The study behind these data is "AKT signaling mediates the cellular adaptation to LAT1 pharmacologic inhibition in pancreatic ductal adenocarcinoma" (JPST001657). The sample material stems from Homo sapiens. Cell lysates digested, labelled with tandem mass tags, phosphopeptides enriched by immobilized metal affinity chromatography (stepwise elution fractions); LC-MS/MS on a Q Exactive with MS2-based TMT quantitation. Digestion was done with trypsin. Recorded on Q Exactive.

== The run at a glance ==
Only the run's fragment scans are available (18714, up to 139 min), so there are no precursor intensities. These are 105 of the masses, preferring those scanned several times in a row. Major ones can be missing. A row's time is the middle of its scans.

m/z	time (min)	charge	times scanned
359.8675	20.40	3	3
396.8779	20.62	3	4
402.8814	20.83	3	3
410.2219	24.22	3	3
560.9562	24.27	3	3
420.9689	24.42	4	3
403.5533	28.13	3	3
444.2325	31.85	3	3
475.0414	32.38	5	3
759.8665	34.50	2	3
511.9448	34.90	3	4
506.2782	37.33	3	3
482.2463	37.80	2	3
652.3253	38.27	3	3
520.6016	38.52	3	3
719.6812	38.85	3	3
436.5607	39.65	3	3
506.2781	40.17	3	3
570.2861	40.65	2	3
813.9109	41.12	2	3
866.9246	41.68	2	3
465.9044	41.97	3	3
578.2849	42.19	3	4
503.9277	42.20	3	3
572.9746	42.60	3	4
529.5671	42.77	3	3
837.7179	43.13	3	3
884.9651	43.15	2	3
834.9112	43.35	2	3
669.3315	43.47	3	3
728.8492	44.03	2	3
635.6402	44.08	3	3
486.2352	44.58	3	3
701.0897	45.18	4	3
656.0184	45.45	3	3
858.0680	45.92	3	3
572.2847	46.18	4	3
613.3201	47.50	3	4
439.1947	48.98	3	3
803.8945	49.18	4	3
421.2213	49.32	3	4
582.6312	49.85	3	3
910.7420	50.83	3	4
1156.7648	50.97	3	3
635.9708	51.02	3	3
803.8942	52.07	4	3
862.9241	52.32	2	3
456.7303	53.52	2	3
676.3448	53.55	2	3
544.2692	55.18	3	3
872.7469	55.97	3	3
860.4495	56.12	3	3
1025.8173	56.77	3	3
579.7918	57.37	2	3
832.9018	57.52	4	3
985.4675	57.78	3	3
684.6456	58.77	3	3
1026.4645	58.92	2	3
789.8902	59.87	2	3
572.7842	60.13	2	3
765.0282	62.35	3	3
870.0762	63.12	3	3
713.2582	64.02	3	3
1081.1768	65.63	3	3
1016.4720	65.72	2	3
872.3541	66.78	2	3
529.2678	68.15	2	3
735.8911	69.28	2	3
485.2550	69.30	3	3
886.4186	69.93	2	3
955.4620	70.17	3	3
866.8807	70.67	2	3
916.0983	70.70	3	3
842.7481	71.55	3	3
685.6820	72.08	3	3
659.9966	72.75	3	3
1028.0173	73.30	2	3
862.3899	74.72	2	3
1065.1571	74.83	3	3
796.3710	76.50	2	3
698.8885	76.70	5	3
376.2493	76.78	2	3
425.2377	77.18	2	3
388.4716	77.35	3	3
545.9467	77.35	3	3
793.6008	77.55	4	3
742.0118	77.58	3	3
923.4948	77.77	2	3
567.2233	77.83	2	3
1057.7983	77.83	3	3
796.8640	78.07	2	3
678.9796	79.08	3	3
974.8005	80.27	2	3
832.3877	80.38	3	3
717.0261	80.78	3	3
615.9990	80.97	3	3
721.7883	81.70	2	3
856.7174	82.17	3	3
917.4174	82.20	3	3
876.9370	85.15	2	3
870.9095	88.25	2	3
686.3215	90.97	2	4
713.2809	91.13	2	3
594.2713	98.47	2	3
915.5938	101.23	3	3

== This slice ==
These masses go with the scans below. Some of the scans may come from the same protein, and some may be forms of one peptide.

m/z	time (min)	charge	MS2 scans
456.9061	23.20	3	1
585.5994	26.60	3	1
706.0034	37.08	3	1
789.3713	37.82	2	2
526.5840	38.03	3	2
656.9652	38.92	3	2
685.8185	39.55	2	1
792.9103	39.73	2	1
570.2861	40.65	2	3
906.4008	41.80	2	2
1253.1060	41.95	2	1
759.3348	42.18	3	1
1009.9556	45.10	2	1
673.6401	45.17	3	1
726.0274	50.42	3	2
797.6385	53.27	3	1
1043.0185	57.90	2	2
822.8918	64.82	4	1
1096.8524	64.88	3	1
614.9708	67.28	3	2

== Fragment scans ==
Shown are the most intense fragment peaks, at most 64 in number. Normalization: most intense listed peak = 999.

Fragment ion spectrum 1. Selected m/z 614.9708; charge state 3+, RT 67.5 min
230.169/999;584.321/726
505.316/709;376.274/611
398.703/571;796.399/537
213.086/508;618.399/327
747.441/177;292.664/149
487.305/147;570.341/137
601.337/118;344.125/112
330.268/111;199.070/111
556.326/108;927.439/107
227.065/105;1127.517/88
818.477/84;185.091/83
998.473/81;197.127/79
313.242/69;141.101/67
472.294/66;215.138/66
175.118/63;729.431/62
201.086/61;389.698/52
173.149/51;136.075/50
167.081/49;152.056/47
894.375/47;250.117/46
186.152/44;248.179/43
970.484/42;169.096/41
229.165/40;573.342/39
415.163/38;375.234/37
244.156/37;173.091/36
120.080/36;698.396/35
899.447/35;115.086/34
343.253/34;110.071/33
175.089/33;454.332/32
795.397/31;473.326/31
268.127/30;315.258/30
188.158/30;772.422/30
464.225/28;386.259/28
Putative peptide: [Acetyl]-S[Phospho]DK[TMT6plex]PDMAEIEK[TMT6plex]
Reliability: 0.99
Could also be: none in contention
Source protein: Thymosin beta-4 (TMSB4X, P62328)
Matched peaks:
173.091	int. AE-CO
185.091	int. PD-CO
201.086	int. AE
213.086	int. PD
227.065	b2-H3PO4
230.169	intact tag
244.156	y2-H2O++
292.664	b3-H3PO4++
344.125	int. PDM
376.274	y1
398.703	b5-H3PO4++
415.163	int. PDMA
464.225	b6-H3PO4++
487.305	y2-H2O
505.316	y2
570.341	int. DK[TMT6plex]P
584.321	b3-H3PO4
618.399	y3
729.431	y4-H2O
747.441	y4
796.399	b5-H3PO4
818.477	y5
894.375	b5
927.439	b6-H3PO4
998.473	b7-H3PO4
1127.517	b8-H3PO4

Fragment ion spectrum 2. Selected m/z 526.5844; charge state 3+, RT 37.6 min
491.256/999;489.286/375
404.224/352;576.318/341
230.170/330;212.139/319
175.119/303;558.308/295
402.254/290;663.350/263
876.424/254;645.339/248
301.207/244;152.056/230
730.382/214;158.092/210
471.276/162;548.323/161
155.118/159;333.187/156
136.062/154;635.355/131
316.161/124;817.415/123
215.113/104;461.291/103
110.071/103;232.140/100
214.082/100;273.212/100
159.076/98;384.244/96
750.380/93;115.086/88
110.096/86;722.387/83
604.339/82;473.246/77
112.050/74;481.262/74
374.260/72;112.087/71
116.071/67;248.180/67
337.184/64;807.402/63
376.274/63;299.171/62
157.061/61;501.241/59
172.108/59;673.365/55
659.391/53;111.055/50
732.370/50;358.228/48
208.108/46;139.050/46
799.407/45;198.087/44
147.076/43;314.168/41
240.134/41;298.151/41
Putative peptide: [TMT6plex]-ATSSSSGS[Phospho]LSATGR
Reliability: 0.98
Could also be: none in contention
Source protein: Lamin-B2 (LMNB2, Q03252)
Matched peaks:
112.087	imm. R-NH3
158.092	y1-NH3
159.076	int. SA
175.119	y1
215.113	y2-NH3
230.170	intact tag
232.140	y2
273.212	a1
301.207	b1
316.161	y3-NH3
333.187	y3
337.184	y7-H3PO4++
374.260	a2
384.244	b2-H2O
402.254	b2
404.224	y4
461.291	a3
471.276	b3-H2O
473.246	y5-H2O
489.286	b3
491.256	y5
548.323	a4
558.308	b4-H2O
576.318	b4
604.339	y6
635.355	a5
645.339	b5-H2O
663.350	b5
673.365	y7-H3PO4
722.387	a6
730.382	y8-H3PO4
732.370	b6-H2O
750.380	b6
807.402	b7
817.415	y9-H3PO4
876.424	b8-H3PO4

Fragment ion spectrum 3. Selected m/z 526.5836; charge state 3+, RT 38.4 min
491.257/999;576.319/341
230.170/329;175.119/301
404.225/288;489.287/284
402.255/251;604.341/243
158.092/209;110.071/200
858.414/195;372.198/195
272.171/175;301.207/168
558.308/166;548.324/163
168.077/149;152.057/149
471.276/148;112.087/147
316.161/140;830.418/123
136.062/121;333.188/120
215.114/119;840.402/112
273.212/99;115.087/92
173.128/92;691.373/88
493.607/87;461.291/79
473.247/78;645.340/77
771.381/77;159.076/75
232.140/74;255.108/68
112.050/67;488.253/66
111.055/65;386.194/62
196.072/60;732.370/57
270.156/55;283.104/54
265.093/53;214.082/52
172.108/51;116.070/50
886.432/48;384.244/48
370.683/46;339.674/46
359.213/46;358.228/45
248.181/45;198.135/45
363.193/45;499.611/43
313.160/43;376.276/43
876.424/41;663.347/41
The same precursor as scan 2. A modification may sit on another residue here, which would move the fragments between the two sites. The peaks in common include scan 2's b4, b5, y1, y2, y3, y4, y5 and y6.
Putative peptide: [TMT6plex]-ATSSSS[Phospho]GSLSATGR
Reliability: 0.70
Could also be: [TMT6plex]-ATSSSSGS[Phospho]LSATGR - 0.15; [TMT6plex]-ATSSS[Phospho]SGSLSATGR - 0.10
Source protein: Lamin-B2 (LMNB2, Q03252)
Matched peaks for the first candidate:
112.087	imm. R-NH3
158.092	y1-NH3
159.076	int. SA
175.119	y1
215.114	y2-NH3
230.170	intact tag
232.140	y2
273.212	a1
301.207	b1
316.161	y3-NH3
333.188	y3
384.244	b2-H2O
402.255	b2
404.225	y4
461.291	a3
471.276	b3-H2O
473.247	y5-H2O
489.287	b3
491.257	y5
548.324	a4
558.308	b4-H2O
576.319	b4
604.341	y6
645.340	b5-H2O
663.347	b5
691.373	y7
732.370	b6-H3PO4
876.424	b8-H3PO4

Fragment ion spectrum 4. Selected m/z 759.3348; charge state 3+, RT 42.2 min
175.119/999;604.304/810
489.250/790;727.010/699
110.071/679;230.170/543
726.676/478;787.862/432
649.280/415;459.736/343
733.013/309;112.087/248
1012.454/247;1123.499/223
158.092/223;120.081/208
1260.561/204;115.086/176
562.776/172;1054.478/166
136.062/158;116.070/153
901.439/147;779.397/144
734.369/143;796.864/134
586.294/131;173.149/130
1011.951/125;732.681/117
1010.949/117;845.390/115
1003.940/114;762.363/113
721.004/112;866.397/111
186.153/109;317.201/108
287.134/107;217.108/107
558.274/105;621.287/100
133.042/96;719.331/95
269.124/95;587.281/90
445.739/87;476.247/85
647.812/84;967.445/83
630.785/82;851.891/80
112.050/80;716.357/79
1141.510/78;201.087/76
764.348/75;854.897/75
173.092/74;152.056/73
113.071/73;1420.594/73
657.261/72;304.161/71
Putative peptide: [TMT6plex]-SGDC[Carbamidomethyl]IRHS[Phospho]STFDQTAER
Reliability: 0.99
Could also be: none in contention
Source protein: TSC22 domain family protein 2 (TSC22D2, O75157)
Matched peaks:
110.071	imm. H
112.087	imm. R-NH3
120.081	imm. F
133.042	imm. C(cam)
158.092	y1-NH3
173.092	int. TA
175.119	y1
201.087	int. AE
230.170	intact tag
287.134	y2-NH3
304.161	y2
317.201	b1
459.736	b6++
476.247	y4
489.250	b3
562.776	b8-H3PO4++
586.294	y5-H2O
587.281	y5-NH3
604.304	y5
621.287	a4
630.785	y11-H3PO4++
649.280	b4
719.331	y6
726.676	prec-H3PO4+++
727.010	prec-H3PO4+++ M+1
734.369	a5
762.363	b5
787.862	b12-H3PO4++
845.390	y14-H3PO4++
851.891	b13-H3PO4++
866.397	y7
901.439	b6-NH3
967.445	y8
1054.478	y9
1123.499	y10-H3PO4
1260.561	y11-H3PO4

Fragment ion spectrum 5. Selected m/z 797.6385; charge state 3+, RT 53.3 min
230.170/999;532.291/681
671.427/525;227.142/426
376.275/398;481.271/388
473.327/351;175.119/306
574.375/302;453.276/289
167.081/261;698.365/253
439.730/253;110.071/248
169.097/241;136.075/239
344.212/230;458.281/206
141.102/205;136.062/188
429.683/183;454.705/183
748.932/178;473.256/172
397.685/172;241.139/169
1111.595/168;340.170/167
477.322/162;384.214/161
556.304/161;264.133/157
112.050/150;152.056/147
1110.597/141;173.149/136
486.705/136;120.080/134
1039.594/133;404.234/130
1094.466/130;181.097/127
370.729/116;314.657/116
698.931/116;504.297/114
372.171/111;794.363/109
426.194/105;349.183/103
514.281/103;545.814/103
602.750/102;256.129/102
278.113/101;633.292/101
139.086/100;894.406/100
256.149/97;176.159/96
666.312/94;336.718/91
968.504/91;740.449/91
Putative peptide: [TMT6plex]-GGHM[Oxidation]DDGGY[Phospho]SM[Oxidation]NFNMSSSR
Reliability: 0.30
Could also be: [TMT6plex]-GGHM[Oxidation]DDGGY[Phospho]SMNFNM[Oxidation]SSSR - 0.25; [TMT6plex]-GGHM[Oxidation]DDGGYS[Phospho]M[Oxidation]NFNMSSSR - 0.25; [TMT6plex]-GGHM[Oxidation]DDGGYSM[Oxidation]NFNMS[Phospho]SSR - 0.05
Source protein: RNA-binding motif protein, X chromosome (RBMX, P38159) (or a close relative)
Matched peaks for the first candidate:
110.071	imm. H
120.080	imm. F
136.075	imm. Y
175.119	y1
230.170	intact tag
241.139	b3++
314.657	b4++
344.212	b2
349.183	y3
372.171	b5++
429.683	b6++
453.276	a3
481.271	b3
486.705	b8++
794.363	b6-CH4SO

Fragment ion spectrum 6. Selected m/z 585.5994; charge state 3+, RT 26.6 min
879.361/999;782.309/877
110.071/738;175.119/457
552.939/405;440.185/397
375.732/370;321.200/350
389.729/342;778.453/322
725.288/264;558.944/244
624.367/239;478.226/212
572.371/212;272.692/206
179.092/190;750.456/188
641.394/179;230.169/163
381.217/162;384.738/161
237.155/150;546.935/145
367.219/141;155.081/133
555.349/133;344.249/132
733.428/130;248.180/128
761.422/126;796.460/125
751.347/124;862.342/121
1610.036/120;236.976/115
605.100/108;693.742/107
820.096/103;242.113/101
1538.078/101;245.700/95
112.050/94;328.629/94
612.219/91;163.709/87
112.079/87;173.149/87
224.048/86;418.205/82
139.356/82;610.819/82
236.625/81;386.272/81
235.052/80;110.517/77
Putative peptide: [TMT6plex]-RSVS[Phospho]HPGSC[Carbamidomethyl]SSER
Reliability: 0.99
Could also be: none in contention
Source protein: Pleckstrin homology domain-containing family A member 3 (PLEKHA3, Q9HB20)
Matched peaks:
110.071	imm. H
155.081	int. PG
175.119	y1
230.169	intact tag
237.155	b2++
242.113	int. PGS
321.200	b4-H3PO4++
386.272	b1
389.729	b5-H3PO4++
440.185	y8++
478.226	y4
552.939	prec-H3PO4+++
555.349	b3-NH3
572.371	b3
641.394	b4-H3PO4
725.288	y6
778.453	b5-H3PO4
782.309	y7
862.342	y8-NH3
879.361	y8

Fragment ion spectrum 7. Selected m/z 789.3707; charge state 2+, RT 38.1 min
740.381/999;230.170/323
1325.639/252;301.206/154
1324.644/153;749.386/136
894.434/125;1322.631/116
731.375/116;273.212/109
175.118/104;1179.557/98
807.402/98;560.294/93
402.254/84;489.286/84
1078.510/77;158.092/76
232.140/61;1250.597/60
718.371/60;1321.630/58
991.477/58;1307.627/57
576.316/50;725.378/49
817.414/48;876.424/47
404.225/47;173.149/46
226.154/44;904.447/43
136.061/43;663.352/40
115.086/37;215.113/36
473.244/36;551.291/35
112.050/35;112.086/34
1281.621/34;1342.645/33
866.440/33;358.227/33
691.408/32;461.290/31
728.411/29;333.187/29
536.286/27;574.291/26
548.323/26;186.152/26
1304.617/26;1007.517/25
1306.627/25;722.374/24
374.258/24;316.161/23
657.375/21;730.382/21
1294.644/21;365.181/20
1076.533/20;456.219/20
Same neutral mass as scan 2, in a different charge state and at about the same time. A modification may sit on another residue here, which would move the fragments between the two sites. Shared peaks include scan 2's b3, b4, b5, b7, y1, y2, y3 and y4.
Putative peptide: [TMT6plex]-ATSSSSGSLS[Phospho]ATGR
Reliability: 0.99
Could also be: none in contention
Source protein: Lamin-B2 (LMNB2, Q03252)
Matched peaks:
112.086	imm. R-NH3
158.092	y1-NH3
175.118	y1
215.113	y2-NH3
230.170	intact tag
232.140	y2
273.212	a1
301.206	b1
316.161	y3-NH3
333.187	y3
374.258	a2
402.254	b2
404.225	y4
461.290	a3
473.244	y5-H3PO4
489.286	b3
548.323	a4
576.316	b4
663.352	b5
730.382	y8-H3PO4
740.381	prec-H3PO4++
807.402	b7
817.414	y9-H3PO4
866.440	a8
876.424	b8-H2O
894.434	b8
904.447	y10-H3PO4
991.477	y11-H3PO4
1007.517	b9
1076.533	b10-H3PO4
1078.510	y12-H3PO4
1179.557	y13-H3PO4

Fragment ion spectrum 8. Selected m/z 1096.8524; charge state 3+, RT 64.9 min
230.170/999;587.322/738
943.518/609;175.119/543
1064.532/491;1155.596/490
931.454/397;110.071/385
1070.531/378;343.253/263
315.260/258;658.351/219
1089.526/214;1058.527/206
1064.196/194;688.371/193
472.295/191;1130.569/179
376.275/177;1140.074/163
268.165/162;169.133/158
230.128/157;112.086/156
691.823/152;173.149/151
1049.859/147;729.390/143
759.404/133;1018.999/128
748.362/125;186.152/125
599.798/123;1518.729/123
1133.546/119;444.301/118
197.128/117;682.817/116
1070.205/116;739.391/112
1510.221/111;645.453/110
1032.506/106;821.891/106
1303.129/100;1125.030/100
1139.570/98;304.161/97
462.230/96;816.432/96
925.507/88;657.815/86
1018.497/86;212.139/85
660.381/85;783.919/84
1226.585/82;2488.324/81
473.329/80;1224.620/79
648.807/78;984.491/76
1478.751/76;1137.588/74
Putative peptide: [TMT6plex]-LEDTAGDTGHSSLEAPRS[Phospho]PDTLAPVASER
Reliability: 0.80
Could also be: [TMT6plex]-LEDTAGDTGHSS[Phospho]LEAPRSPDTLAPVASER - 0.10; [TMT6plex]-LEDTAGDTGHS[Phospho]SLEAPRSPDTLAPVASER - 0.05
Source protein: CBP80/20-dependent translation initiation factor (CTIF, O43310)
Matched peaks for the first candidate:
110.071	imm. H
112.086	imm. R-NH3
169.133	int. PV-CO
175.119	y1
197.128	int. PV
230.170	intact tag
268.165	int. APV
304.161	y2
315.260	a1
343.253	b1
444.301	a2
462.230	y4
472.295	b2
587.322	b3
658.351	y6
688.371	b4
691.823	b12-H2O++
729.390	y7
739.391	y14-H3PO4++
748.362	b13-H2O++
759.404	b5
816.432	b6
821.891	b14++
925.507	y9-H2O
931.454	b7
943.518	y9
1018.497	b18-H3PO4++
1018.999	b18-H3PO4++ M+1
1032.506	b8
1064.196	prec-H3PO4+++
1064.532	prec-H3PO4+++ M+1
1089.526	b9
1130.569	y22-H3PO4++
1137.588	y11-H2O
1155.596	y11
1224.620	y12-H3PO4
1226.585	b10

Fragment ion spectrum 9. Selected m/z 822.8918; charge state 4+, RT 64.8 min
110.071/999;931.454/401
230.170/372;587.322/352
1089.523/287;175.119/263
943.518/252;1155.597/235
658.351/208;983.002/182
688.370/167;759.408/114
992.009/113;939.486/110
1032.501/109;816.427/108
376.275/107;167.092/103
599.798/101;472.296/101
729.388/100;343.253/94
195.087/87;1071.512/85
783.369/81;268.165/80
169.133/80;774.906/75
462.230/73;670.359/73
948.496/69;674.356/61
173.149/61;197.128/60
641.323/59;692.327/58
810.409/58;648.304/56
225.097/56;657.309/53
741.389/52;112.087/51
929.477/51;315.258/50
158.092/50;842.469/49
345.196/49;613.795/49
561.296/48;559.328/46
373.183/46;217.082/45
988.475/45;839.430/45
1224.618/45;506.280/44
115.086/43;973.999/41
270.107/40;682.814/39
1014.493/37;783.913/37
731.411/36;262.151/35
Putative peptide: [TMT6plex]-LEDTAGDTGHSSLEAPRS[Phospho]PDTLAPVASER
Reliability: 0.98
Could also be: none in contention
Source protein: CBP80/20-dependent translation initiation factor (CTIF, O43310)
Matched peaks:
110.071	imm. H
112.087	imm. R-NH3
158.092	y1-NH3
167.092	int. GH-CO
169.133	int. PV-CO
175.119	y1
195.087	int. GH
197.128	int. PV
217.082	int. DT
225.097	int. HS
230.170	intact tag
268.165	int. APV
315.258	a1
343.253	b1
373.183	y3-H2O
462.230	y4
472.296	b2
559.328	a3
561.296	y5
587.322	b3
613.795	b10++
641.323	y6-NH3
648.304	b11-H2O++
657.309	b11++
658.351	y6
670.359	b4-H2O
688.370	b4
729.388	y7
731.411	a5
741.389	b5-H2O
759.408	b5
774.906	y15-H3PO4++
816.427	b6
839.430	y16-H3PO4++
842.469	y8
931.454	b7
939.486	y18-H3PO4++
943.518	y9
983.002	y19-H3PO4++
988.475	y18++
1014.493	b8-H2O
1032.501	b8
1071.512	b9-H2O
1089.523	b9
1155.597	y11
1224.618	y12-H3PO4

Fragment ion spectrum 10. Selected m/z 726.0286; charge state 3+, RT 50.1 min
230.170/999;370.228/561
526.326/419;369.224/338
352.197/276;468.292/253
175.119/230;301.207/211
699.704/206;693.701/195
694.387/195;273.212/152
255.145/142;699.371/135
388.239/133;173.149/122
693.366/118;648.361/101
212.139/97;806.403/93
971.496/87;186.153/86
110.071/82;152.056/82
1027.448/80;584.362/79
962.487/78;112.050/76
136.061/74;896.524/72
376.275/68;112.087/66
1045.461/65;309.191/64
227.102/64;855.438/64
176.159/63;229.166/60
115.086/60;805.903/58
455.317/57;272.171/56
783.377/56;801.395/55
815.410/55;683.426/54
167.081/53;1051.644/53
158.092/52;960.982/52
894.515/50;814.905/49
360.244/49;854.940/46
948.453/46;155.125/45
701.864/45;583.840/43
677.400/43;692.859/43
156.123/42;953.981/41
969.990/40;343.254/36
Putative peptide: [TMT6plex]-AS[Phospho]PNSDEDK[TMT6plex]PEVPPR
Reliability: 0.65
Could also be: [TMT6plex]-ASPNS[Phospho]DEDK[TMT6plex]PEVPPR - 0.35
Source protein: ERBB receptor feedback inhibitor 1 (ERRFI1, Q9UJM3)
Matched peaks for the first candidate:
112.087	imm. R-NH3
158.092	y1-NH3
175.119	y1
227.102	int. PE
230.170	intact tag
255.145	y2-NH3
272.171	y2
273.212	a1
301.207	b1
352.197	y3-NH3
369.224	y3
370.228	b2-H3PO4
455.317	int. K[TMT6plex]P
468.292	y4
526.326	y7++
583.840	y8++
584.362	int. K[TMT6plex]PE
648.361	y9++
683.426	int. K[TMT6plex]PEV
692.859	b9-H3PO4++
693.366	prec-H3PO4+++
693.701	prec-H3PO4+++ M+1
694.387	y6
783.377	b6-H3PO4
805.903	b11-H3PO4++
806.403	y12++
854.940	y13++
855.438	b12-H3PO4++
1027.448	b8-H3PO4
1051.644	y7

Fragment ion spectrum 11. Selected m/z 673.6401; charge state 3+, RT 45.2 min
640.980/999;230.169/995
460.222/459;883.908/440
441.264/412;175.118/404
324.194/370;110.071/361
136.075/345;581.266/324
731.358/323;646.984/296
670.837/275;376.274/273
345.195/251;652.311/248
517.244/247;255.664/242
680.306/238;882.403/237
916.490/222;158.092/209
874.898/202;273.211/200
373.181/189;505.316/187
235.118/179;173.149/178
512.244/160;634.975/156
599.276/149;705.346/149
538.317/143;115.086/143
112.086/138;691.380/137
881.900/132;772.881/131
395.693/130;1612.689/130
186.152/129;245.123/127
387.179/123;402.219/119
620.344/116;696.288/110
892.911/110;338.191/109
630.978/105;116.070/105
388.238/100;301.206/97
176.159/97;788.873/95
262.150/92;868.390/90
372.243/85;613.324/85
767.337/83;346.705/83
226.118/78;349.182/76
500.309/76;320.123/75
Putative peptide: [TMT6plex]-DDGYSTK[TMT6plex]DS[Phospho]YSSR
Reliability: 0.99
Could also be: none in contention
Source protein: RNA-binding motif protein, X chromosome (RBMX, P38159) (or a close relative)
Matched peaks:
112.086	imm. R-NH3
136.075	imm. Y
158.092	y1-NH3
175.118	y1
230.169	intact tag
245.123	y2-NH3
262.150	y2
345.195	b1
349.182	y3
460.222	b2
512.244	y4
517.244	b3
581.266	y5-H3PO4
613.324	b7++
640.980	prec-H3PO4+++
652.311	a4
670.837	b8++
680.306	b4
696.288	y6-H3PO4
705.346	b9-H3PO4++
731.358	y11-H3PO4++
767.337	b5
788.873	y12-H3PO4++
868.390	b6

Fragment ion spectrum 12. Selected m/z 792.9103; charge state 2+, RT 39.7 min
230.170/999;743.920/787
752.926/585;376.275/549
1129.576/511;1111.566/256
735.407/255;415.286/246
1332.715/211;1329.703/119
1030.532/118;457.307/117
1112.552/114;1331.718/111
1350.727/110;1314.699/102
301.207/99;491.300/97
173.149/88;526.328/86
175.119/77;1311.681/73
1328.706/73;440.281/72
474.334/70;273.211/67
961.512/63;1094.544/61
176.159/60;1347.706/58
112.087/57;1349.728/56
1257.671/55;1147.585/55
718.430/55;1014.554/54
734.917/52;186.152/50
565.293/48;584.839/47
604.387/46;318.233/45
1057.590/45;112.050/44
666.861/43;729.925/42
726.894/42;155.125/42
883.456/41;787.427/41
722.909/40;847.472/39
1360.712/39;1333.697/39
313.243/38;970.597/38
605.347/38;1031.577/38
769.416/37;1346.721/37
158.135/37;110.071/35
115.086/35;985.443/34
Putative peptide: [TMT6plex]-ARS[Phospho]NENLDK[TMT6plex]
Reliability: 0.99
Could also be: none in contention
Source protein: UAP56-interacting factor (FYTTD1, Q96QD9)
Matched peaks:
112.087	imm. R-NH3
230.170	intact tag
273.211	a1
301.207	b1
376.275	y1
440.281	b2-NH3
457.307	b2
491.300	y2
526.328	b3-H3PO4
604.387	y3
718.430	y4
743.920	prec-H3PO4++
769.416	b5-H3PO4
847.472	y5
883.456	b6-H3PO4
961.512	y6
1030.532	y7-H3PO4
1111.566	b8-H3PO4

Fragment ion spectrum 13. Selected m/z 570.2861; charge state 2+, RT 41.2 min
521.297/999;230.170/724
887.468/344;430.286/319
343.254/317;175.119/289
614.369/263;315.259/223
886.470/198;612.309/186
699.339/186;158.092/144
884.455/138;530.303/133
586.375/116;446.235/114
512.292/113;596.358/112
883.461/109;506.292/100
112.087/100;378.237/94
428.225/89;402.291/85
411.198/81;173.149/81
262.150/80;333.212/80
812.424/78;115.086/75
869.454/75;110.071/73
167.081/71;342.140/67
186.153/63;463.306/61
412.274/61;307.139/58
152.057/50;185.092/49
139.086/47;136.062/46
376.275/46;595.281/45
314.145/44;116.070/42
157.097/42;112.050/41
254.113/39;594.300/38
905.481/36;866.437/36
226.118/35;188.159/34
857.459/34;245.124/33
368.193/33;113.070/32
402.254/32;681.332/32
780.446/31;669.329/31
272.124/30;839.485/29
Putative peptide: [TMT6plex]-LSPS[Phospho]PSSR
Reliability: 0.75
Could also be: [TMT6plex]-LSPSPS[Phospho]SR - 0.25
Source protein: Lamin-B2 (LMNB2, Q03252) (or a close relative)
Matched peaks for the first candidate:
112.087	imm. R-NH3
157.097	int. SP-CO
158.092	y1-NH3
167.081	int. SP-H2O
175.119	y1
185.092	int. SP
230.170	intact tag
245.124	y2-NH3
254.113	int. PSS-H2O
262.150	y2
272.124	int. PSS
315.259	a1
343.254	b1
402.291	a2
412.274	b2-H2O
428.225	y4-H2O
430.286	b2
446.235	y4
521.297	prec-H3PO4++
596.358	b4-H3PO4
612.309	y6-H3PO4
699.339	y7-H3PO4
780.446	b6-H3PO4

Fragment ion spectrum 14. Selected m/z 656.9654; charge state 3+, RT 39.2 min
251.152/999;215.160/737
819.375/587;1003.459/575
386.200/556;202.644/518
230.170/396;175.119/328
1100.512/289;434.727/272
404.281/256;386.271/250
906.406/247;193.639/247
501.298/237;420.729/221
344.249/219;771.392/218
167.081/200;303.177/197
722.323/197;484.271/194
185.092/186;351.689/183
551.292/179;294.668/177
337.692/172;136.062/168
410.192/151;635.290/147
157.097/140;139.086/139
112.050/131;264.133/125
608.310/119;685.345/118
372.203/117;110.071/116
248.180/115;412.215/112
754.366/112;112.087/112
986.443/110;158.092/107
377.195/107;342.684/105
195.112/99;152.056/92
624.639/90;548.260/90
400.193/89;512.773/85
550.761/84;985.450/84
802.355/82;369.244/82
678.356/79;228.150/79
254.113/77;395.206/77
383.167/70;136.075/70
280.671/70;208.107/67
Putative peptide: [TMT6plex]-RN[Deamidated]S[Phospho]NSPPSPSSMNQR
Reliability: 0.90
Could also be: none in contention
Source protein: Interferon regulatory factor 2-binding protein 2 (IRF2BP2, Q7Z5L9)
Matched peaks:
112.087	imm. R-NH3
157.097	int. SP-CO
158.092	y1-NH3
167.081	int. SP-H2O
175.119	y1
185.092	int. SP
193.639	b1++
195.112	int. PP
230.170	intact tag
251.152	b2++
303.177	y2
342.684	b4-H3PO4++
386.200	b5-H3PO4++
386.271	b1
400.193	y3-NH3
410.192	y7++
434.727	b6-H3PO4++
484.271	b2-NH3
501.298	b2
548.260	y4
550.761	y10++
635.290	y5
722.323	y6
771.392	b5-H3PO4
802.355	y7-NH3
819.375	y7
906.406	y8
985.450	y9-H2O
1003.459	y9
1100.512	y10

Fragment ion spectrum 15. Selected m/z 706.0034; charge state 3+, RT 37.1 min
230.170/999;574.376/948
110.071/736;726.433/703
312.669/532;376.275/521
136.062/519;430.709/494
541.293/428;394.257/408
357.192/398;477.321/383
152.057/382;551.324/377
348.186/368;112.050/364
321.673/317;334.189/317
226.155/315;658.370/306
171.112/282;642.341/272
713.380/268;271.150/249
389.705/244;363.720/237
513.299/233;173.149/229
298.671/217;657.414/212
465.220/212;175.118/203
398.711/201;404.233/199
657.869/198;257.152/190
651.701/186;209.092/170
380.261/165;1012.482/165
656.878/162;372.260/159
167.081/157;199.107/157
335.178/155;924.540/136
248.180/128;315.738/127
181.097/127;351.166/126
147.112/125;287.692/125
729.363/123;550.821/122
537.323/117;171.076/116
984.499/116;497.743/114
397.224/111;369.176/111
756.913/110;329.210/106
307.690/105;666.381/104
Putative peptide: [TMT6plex]-SSHTAM[Oxidation]SEPTST[Phospho]PTK[TMT6plex]
Reliability: 0.85
Could also be: [TMT6plex]-SSHTAM[Oxidation]S[Phospho]EPTSTPTK[TMT6plex] - 0.05
Source protein: Neuronal PAS domain-containing protein 2 (NPAS2, Q99743)
Matched peaks for the first candidate:
110.071	imm. H
171.112	int. PT-CO
181.097	int. PT-H2O
199.107	int. PT
230.170	intact tag
271.150	b3++
287.692	y3++
312.669	b4-H2O++
321.673	b4++
329.210	y4-H3PO4++
348.186	b5-H2O++
357.192	b5++
376.275	y1
404.233	b2
430.709	b6++
465.220	b7-H2O++
477.321	y2
513.299	a3
541.293	b3
574.376	y3
642.341	b4
657.414	y4-H3PO4
713.380	b5
1012.482	b8-CH4SO

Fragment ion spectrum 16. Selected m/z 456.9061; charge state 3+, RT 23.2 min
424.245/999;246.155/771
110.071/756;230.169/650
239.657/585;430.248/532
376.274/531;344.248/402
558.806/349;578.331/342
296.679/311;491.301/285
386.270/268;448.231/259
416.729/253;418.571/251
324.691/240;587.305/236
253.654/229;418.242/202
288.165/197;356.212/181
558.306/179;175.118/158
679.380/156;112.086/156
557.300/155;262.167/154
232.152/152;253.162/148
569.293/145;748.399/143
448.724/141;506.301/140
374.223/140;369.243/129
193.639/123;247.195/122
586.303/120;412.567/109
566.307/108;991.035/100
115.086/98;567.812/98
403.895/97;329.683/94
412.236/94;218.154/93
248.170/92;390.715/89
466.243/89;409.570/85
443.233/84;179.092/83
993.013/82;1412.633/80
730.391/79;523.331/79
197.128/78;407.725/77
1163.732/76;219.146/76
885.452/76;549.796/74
Putative peptide: [TMT6plex]-RHS[Phospho]TSDK[TMT6plex]
Reliability: 0.99
Could also be: none in contention
Source protein: Inactive tyrosine-protein kinase 7 (PTK7, Q13308)
Matched peaks:
110.071	imm. H
112.086	imm. R-NH3
193.639	b1++
230.169	intact tag
246.155	y2++
253.162	b2-H2O++
253.654	b2-NH3++
262.167	b2++
296.679	b3-H3PO4++
376.274	y1
386.270	b1
390.715	b5-H3PO4++
424.245	prec-H3PO4+++
443.233	y6-H3PO4++
448.231	b6-H3PO4++
491.301	y2
506.301	b2-NH3
523.331	b2
578.331	y3
679.380	y4
748.399	y5-H3PO4
885.452	y6-H3PO4

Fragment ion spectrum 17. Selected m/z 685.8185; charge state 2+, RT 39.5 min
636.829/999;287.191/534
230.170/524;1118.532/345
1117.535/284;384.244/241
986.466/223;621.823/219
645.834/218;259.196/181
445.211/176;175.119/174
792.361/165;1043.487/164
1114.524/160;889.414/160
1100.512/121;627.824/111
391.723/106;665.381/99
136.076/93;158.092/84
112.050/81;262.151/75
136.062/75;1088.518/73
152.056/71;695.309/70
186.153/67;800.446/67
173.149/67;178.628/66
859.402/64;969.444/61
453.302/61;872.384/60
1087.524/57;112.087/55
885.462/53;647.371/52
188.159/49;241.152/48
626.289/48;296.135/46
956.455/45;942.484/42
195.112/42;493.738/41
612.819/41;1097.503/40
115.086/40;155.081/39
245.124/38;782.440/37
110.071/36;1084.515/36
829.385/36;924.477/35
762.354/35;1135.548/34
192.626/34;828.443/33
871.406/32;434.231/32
Putative peptide: [TMT6plex]-GPPPSYGGS[Phospho]SR
Reliability: 0.95
Could also be: none in contention
Source protein: RNA-binding motif protein, X chromosome (RBMX, P38159) (or a close relative)
Matched peaks:
112.087	imm. R-NH3
136.076	imm. Y
158.092	y1-NH3
175.119	y1
195.112	int. PP
230.170	intact tag
245.124	y2-NH3
259.196	a1
262.151	y2
287.191	b1
384.244	b2
445.211	y5-H3PO4
453.302	a3
493.738	y10-H3PO4++
636.829	prec-H3PO4++
647.371	b5-H2O
665.381	b5
695.309	y7-H3PO4
792.361	y8-H3PO4
800.446	a6
828.443	b6
885.462	b7
889.414	y9-H3PO4
924.477	b8-H2O
942.484	b8
986.466	y10-H3PO4

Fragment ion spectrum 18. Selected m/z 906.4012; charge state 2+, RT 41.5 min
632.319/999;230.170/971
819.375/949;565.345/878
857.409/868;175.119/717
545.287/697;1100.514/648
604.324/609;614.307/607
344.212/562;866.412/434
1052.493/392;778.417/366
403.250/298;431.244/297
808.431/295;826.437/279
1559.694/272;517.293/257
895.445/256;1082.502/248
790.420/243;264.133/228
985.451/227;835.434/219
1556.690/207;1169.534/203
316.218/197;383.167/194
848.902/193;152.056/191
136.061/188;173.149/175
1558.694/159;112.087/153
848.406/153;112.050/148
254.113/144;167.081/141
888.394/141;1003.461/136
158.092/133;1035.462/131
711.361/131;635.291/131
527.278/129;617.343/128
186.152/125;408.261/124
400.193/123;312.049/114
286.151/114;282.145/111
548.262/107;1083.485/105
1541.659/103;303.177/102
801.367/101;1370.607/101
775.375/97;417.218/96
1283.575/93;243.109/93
Relative to scan 14, the neutral mass is about 157.09 Da lighter. The peaks in common include scan 14's y1, y2, y4, y5, y7, y9 and y10. Moved by the same mass: scan 14's b2 to 344.212 (b1 here).
Putative peptide: [TMT6plex]-NSNS[Phospho]PPSPSSMNQR
Reliability: 0.55
Could also be: [TMT6plex]-NSNSPPS[Phospho]PSSMNQR - 0.40
Source protein: Interferon regulatory factor 2-binding protein 2 (IRF2BP2, Q7Z5L9)
Matched peaks for the first candidate:
112.087	imm. R-NH3
158.092	y1-NH3
175.119	y1
230.170	intact tag
243.109	int. NQ
264.133	int. PPS-H2O
282.145	int. PPS
286.151	y2-NH3
303.177	y2
316.218	a1
344.212	b1
400.193	y3-NH3
403.250	a2
417.218	y3
431.244	b2
517.293	a3
527.278	b3-H2O
545.287	b3
548.262	y4
614.307	b4-H3PO4
635.291	y5
711.361	b5-H3PO4
801.367	y7-H2O
819.375	y7
857.409	prec-H3PO4++
895.445	b7-H3PO4
985.451	y9-H2O
1003.461	y9
1082.502	y10-H2O
1083.485	y10-NH3
1100.514	y10
1169.534	y11-H3PO4
1283.575	y12-H3PO4
1370.607	y13-H3PO4

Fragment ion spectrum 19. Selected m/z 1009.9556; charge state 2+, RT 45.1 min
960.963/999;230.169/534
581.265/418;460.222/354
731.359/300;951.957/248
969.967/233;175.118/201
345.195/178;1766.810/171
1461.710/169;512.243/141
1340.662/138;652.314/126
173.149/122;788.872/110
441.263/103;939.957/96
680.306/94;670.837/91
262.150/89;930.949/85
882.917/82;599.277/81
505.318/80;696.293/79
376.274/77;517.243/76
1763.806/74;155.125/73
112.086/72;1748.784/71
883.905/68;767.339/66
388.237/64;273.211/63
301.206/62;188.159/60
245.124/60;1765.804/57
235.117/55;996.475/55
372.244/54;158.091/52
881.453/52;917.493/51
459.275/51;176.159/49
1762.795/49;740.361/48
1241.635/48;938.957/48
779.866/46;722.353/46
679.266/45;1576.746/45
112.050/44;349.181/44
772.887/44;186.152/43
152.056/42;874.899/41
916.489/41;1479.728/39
Same neutral mass as scan 11, at another charge and at about the same time. Recurring here: scan 11's b3, b4, b5, b8++, y1, y2, y3 and y4.
Putative peptide: [TMT6plex]-DDGYSTK[TMT6plex]DS[Phospho]YSSR
Reliability: 0.99
Could also be: none in contention
Source protein: RNA-binding motif protein, X chromosome (RBMX, P38159) (or a close relative)
Matched peaks:
112.086	imm. R-NH3
158.091	y1-NH3
175.118	y1
230.169	intact tag
245.124	y2-NH3
262.150	y2
345.195	b1
349.181	y3
460.222	b2
512.243	y4
517.243	b3
581.265	y5-H3PO4
652.314	a4
670.837	b8++
680.306	b4
696.293	y6-H3PO4
731.359	y11-H3PO4++
767.339	b5
788.872	y12-H3PO4++
960.963	prec-H3PO4++
1241.635	y9-H3PO4
1340.662	b8
1461.710	y11-H3PO4
1576.746	y12-H3PO4

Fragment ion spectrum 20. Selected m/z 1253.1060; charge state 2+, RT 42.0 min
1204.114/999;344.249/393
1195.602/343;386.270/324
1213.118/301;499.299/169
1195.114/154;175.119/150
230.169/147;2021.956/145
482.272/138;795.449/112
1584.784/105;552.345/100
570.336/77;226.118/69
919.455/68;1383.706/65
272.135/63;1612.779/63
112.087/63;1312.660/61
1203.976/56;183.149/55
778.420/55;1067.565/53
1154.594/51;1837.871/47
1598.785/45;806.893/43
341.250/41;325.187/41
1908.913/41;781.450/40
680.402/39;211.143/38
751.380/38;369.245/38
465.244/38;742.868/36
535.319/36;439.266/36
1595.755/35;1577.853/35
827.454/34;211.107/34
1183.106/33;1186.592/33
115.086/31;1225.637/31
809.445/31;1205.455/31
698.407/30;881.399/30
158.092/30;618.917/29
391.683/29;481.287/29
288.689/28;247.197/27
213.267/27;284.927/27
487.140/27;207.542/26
Putative peptide: [TMT6plex]-RPS[Phospho]QEQSASASSGQPQAPLNR
Reliability: 0.98
Could also be: none in contention
Source protein: FK506-binding protein 15 (FKBP15, Q5T1M5)
Matched peaks:
112.087	imm. R-NH3
158.092	y1-NH3
175.119	y1
183.149	int. PL-CO
211.143	int. PL
226.118	int. QP
230.169	intact tag
272.135	y2-NH3
325.187	int. PLN
386.270	b1
481.287	y4-H2O
482.272	y4-NH3
499.299	y4
552.345	b3-H3PO4
570.336	y5
680.402	b4-H3PO4
698.407	y6
742.868	b13-H3PO4++
778.420	y7-NH3
795.449	y7
806.893	b14-H3PO4++
809.445	b5-H3PO4
919.455	b16-H3PO4++
1067.565	y10
1154.594	y11
1204.114	prec-H3PO4++
1225.637	y12
1312.660	y13
1383.706	y14
1598.785	y16
1612.779	b14-H3PO4
1837.871	b16-H3PO4
1908.913	b17-H3PO4
2021.956	y20-H3PO4

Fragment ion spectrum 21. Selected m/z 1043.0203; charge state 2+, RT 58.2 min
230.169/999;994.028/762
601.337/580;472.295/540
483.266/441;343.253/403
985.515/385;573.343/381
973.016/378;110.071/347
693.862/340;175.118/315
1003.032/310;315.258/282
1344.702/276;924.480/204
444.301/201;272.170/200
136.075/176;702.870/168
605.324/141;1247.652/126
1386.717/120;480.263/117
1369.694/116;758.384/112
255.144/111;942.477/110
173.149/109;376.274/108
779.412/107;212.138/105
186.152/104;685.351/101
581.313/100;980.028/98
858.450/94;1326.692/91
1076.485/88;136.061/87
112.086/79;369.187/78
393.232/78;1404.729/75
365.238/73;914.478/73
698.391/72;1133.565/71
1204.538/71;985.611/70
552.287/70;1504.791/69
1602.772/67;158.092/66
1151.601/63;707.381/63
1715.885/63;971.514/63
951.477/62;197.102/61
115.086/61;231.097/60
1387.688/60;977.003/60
Putative peptide: [TMT6plex]-LEEPPELNRQS[Phospho]PNPR
Reliability: 0.99
Could also be: none in contention
Source protein: Interferon regulatory factor 2-binding protein 2 (IRF2BP2, Q7Z5L9)
Matched peaks:
112.086	imm. R-NH3
158.092	y1-NH3
175.118	y1
230.169	intact tag
255.144	y2-NH3
272.170	y2
315.258	a1
343.253	b1
369.187	y3-NH3
444.301	a2
472.295	b2
483.266	y4
552.287	y5-H3PO4
573.343	a3
601.337	b3
693.862	y12-H3PO4++
698.391	b4
707.381	int. PPELNR
758.384	y13-H3PO4++
858.450	b13-H3PO4++
924.480	b6
994.028	prec-H3PO4++
1151.601	b8
1386.717	y12-H3PO4
1504.791	b11-H3PO4
1602.772	b11
1715.885	b13-H3PO4

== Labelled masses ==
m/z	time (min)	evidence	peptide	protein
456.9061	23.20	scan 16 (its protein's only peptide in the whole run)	[TMT6plex]-RHS[Phospho]TSDK[TMT6plex]	PTK7 (rests on one peptide)
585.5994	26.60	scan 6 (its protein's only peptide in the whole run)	[TMT6plex]-RSVS[Phospho]HPGSC[Carbamidomethyl]SSER	PLEKHA3 (rests on one peptide)
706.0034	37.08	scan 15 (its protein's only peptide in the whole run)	[TMT6plex]-SSHTAM[Oxidation]SEPTST[Phospho]PTK[TMT6plex] (site uncertain)	NPAS2 (rests on one peptide)
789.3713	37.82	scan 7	[TMT6plex]-ATSSSSGSLS[Phospho]ATGR	LMNB2
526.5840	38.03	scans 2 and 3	[TMT6plex]-ATSSSSGS[Phospho]LSATGR	LMNB2
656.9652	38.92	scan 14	[TMT6plex]-RN[Deamidated]S[Phospho]NSPPSPSSMNQR	IRF2BP2
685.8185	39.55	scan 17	[TMT6plex]-GPPPSYGGS[Phospho]SR	RBMX (or a close relative)
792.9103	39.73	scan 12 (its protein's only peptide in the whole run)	[TMT6plex]-ARS[Phospho]NENLDK[TMT6plex]	FYTTD1 (rests on one peptide)
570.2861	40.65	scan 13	[TMT6plex]-LSPS[Phospho]PSSR (site uncertain)	LMNB2 (or a close relative)
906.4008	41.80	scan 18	[TMT6plex]-NSNS[Phospho]PPSPSSMNQR (site uncertain)	IRF2BP2
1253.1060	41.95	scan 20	[TMT6plex]-RPS[Phospho]QEQSASASSGQPQAPLNR	FKBP15
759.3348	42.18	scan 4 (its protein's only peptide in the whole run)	[TMT6plex]-SGDC[Carbamidomethyl]IRHS[Phospho]STFDQTAER	TSC22D2 (rests on one peptide)
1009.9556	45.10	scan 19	[TMT6plex]-DDGYSTK[TMT6plex]DS[Phospho]YSSR	RBMX (or a close relative)
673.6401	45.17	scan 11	[TMT6plex]-DDGYSTK[TMT6plex]DS[Phospho]YSSR	RBMX (or a close relative)
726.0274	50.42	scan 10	[TMT6plex]-AS[Phospho]PNSDEDK[TMT6plex]PEVPPR (site uncertain)	ERRFI1
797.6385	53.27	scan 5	[TMT6plex]-GGHM[Oxidation]DDGGY[Phospho]SM[Oxidation]NFNMSSSR (site uncertain)	RBMX (or a close relative)
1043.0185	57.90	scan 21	[TMT6plex]-LEEPPELNRQS[Phospho]PNPR	IRF2BP2
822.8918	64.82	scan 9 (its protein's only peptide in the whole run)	[TMT6plex]-LEDTAGDTGHSSLEAPRS[Phospho]PDTLAPVASER	CTIF (rests on one peptide)
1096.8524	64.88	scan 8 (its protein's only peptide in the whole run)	[TMT6plex]-LEDTAGDTGHSSLEAPRS[Phospho]PDTLAPVASER (site uncertain)	CTIF (rests on one peptide)
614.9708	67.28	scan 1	[Acetyl]-S[Phospho]DK[TMT6plex]PDMAEIEK[TMT6plex]	TMSB4X

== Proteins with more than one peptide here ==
- Scans 2, 3, 7 and 13: 2 peptides of Lamin-B2 (LMNB2, Q03252). These scans cover residues 404-411 and 417-430 of its 620 residues. 1 of the peptides could also come from a close relative.
- Scans 5, 11, 17 and 19: 3 peptides of RNA-binding motif protein, X chromosome (RBMX, P38159). These scans cover residues 126-144, 211-223 and 299-309 of its 391 residues. Each could also come from a close relative.
- Scans 14, 18 and 21: 3 peptides of Interferon regulatory factor 2-binding protein 2 (IRF2BP2, Q7Z5L9). These scans cover residues 165-179 and 453-467 of its 587 residues.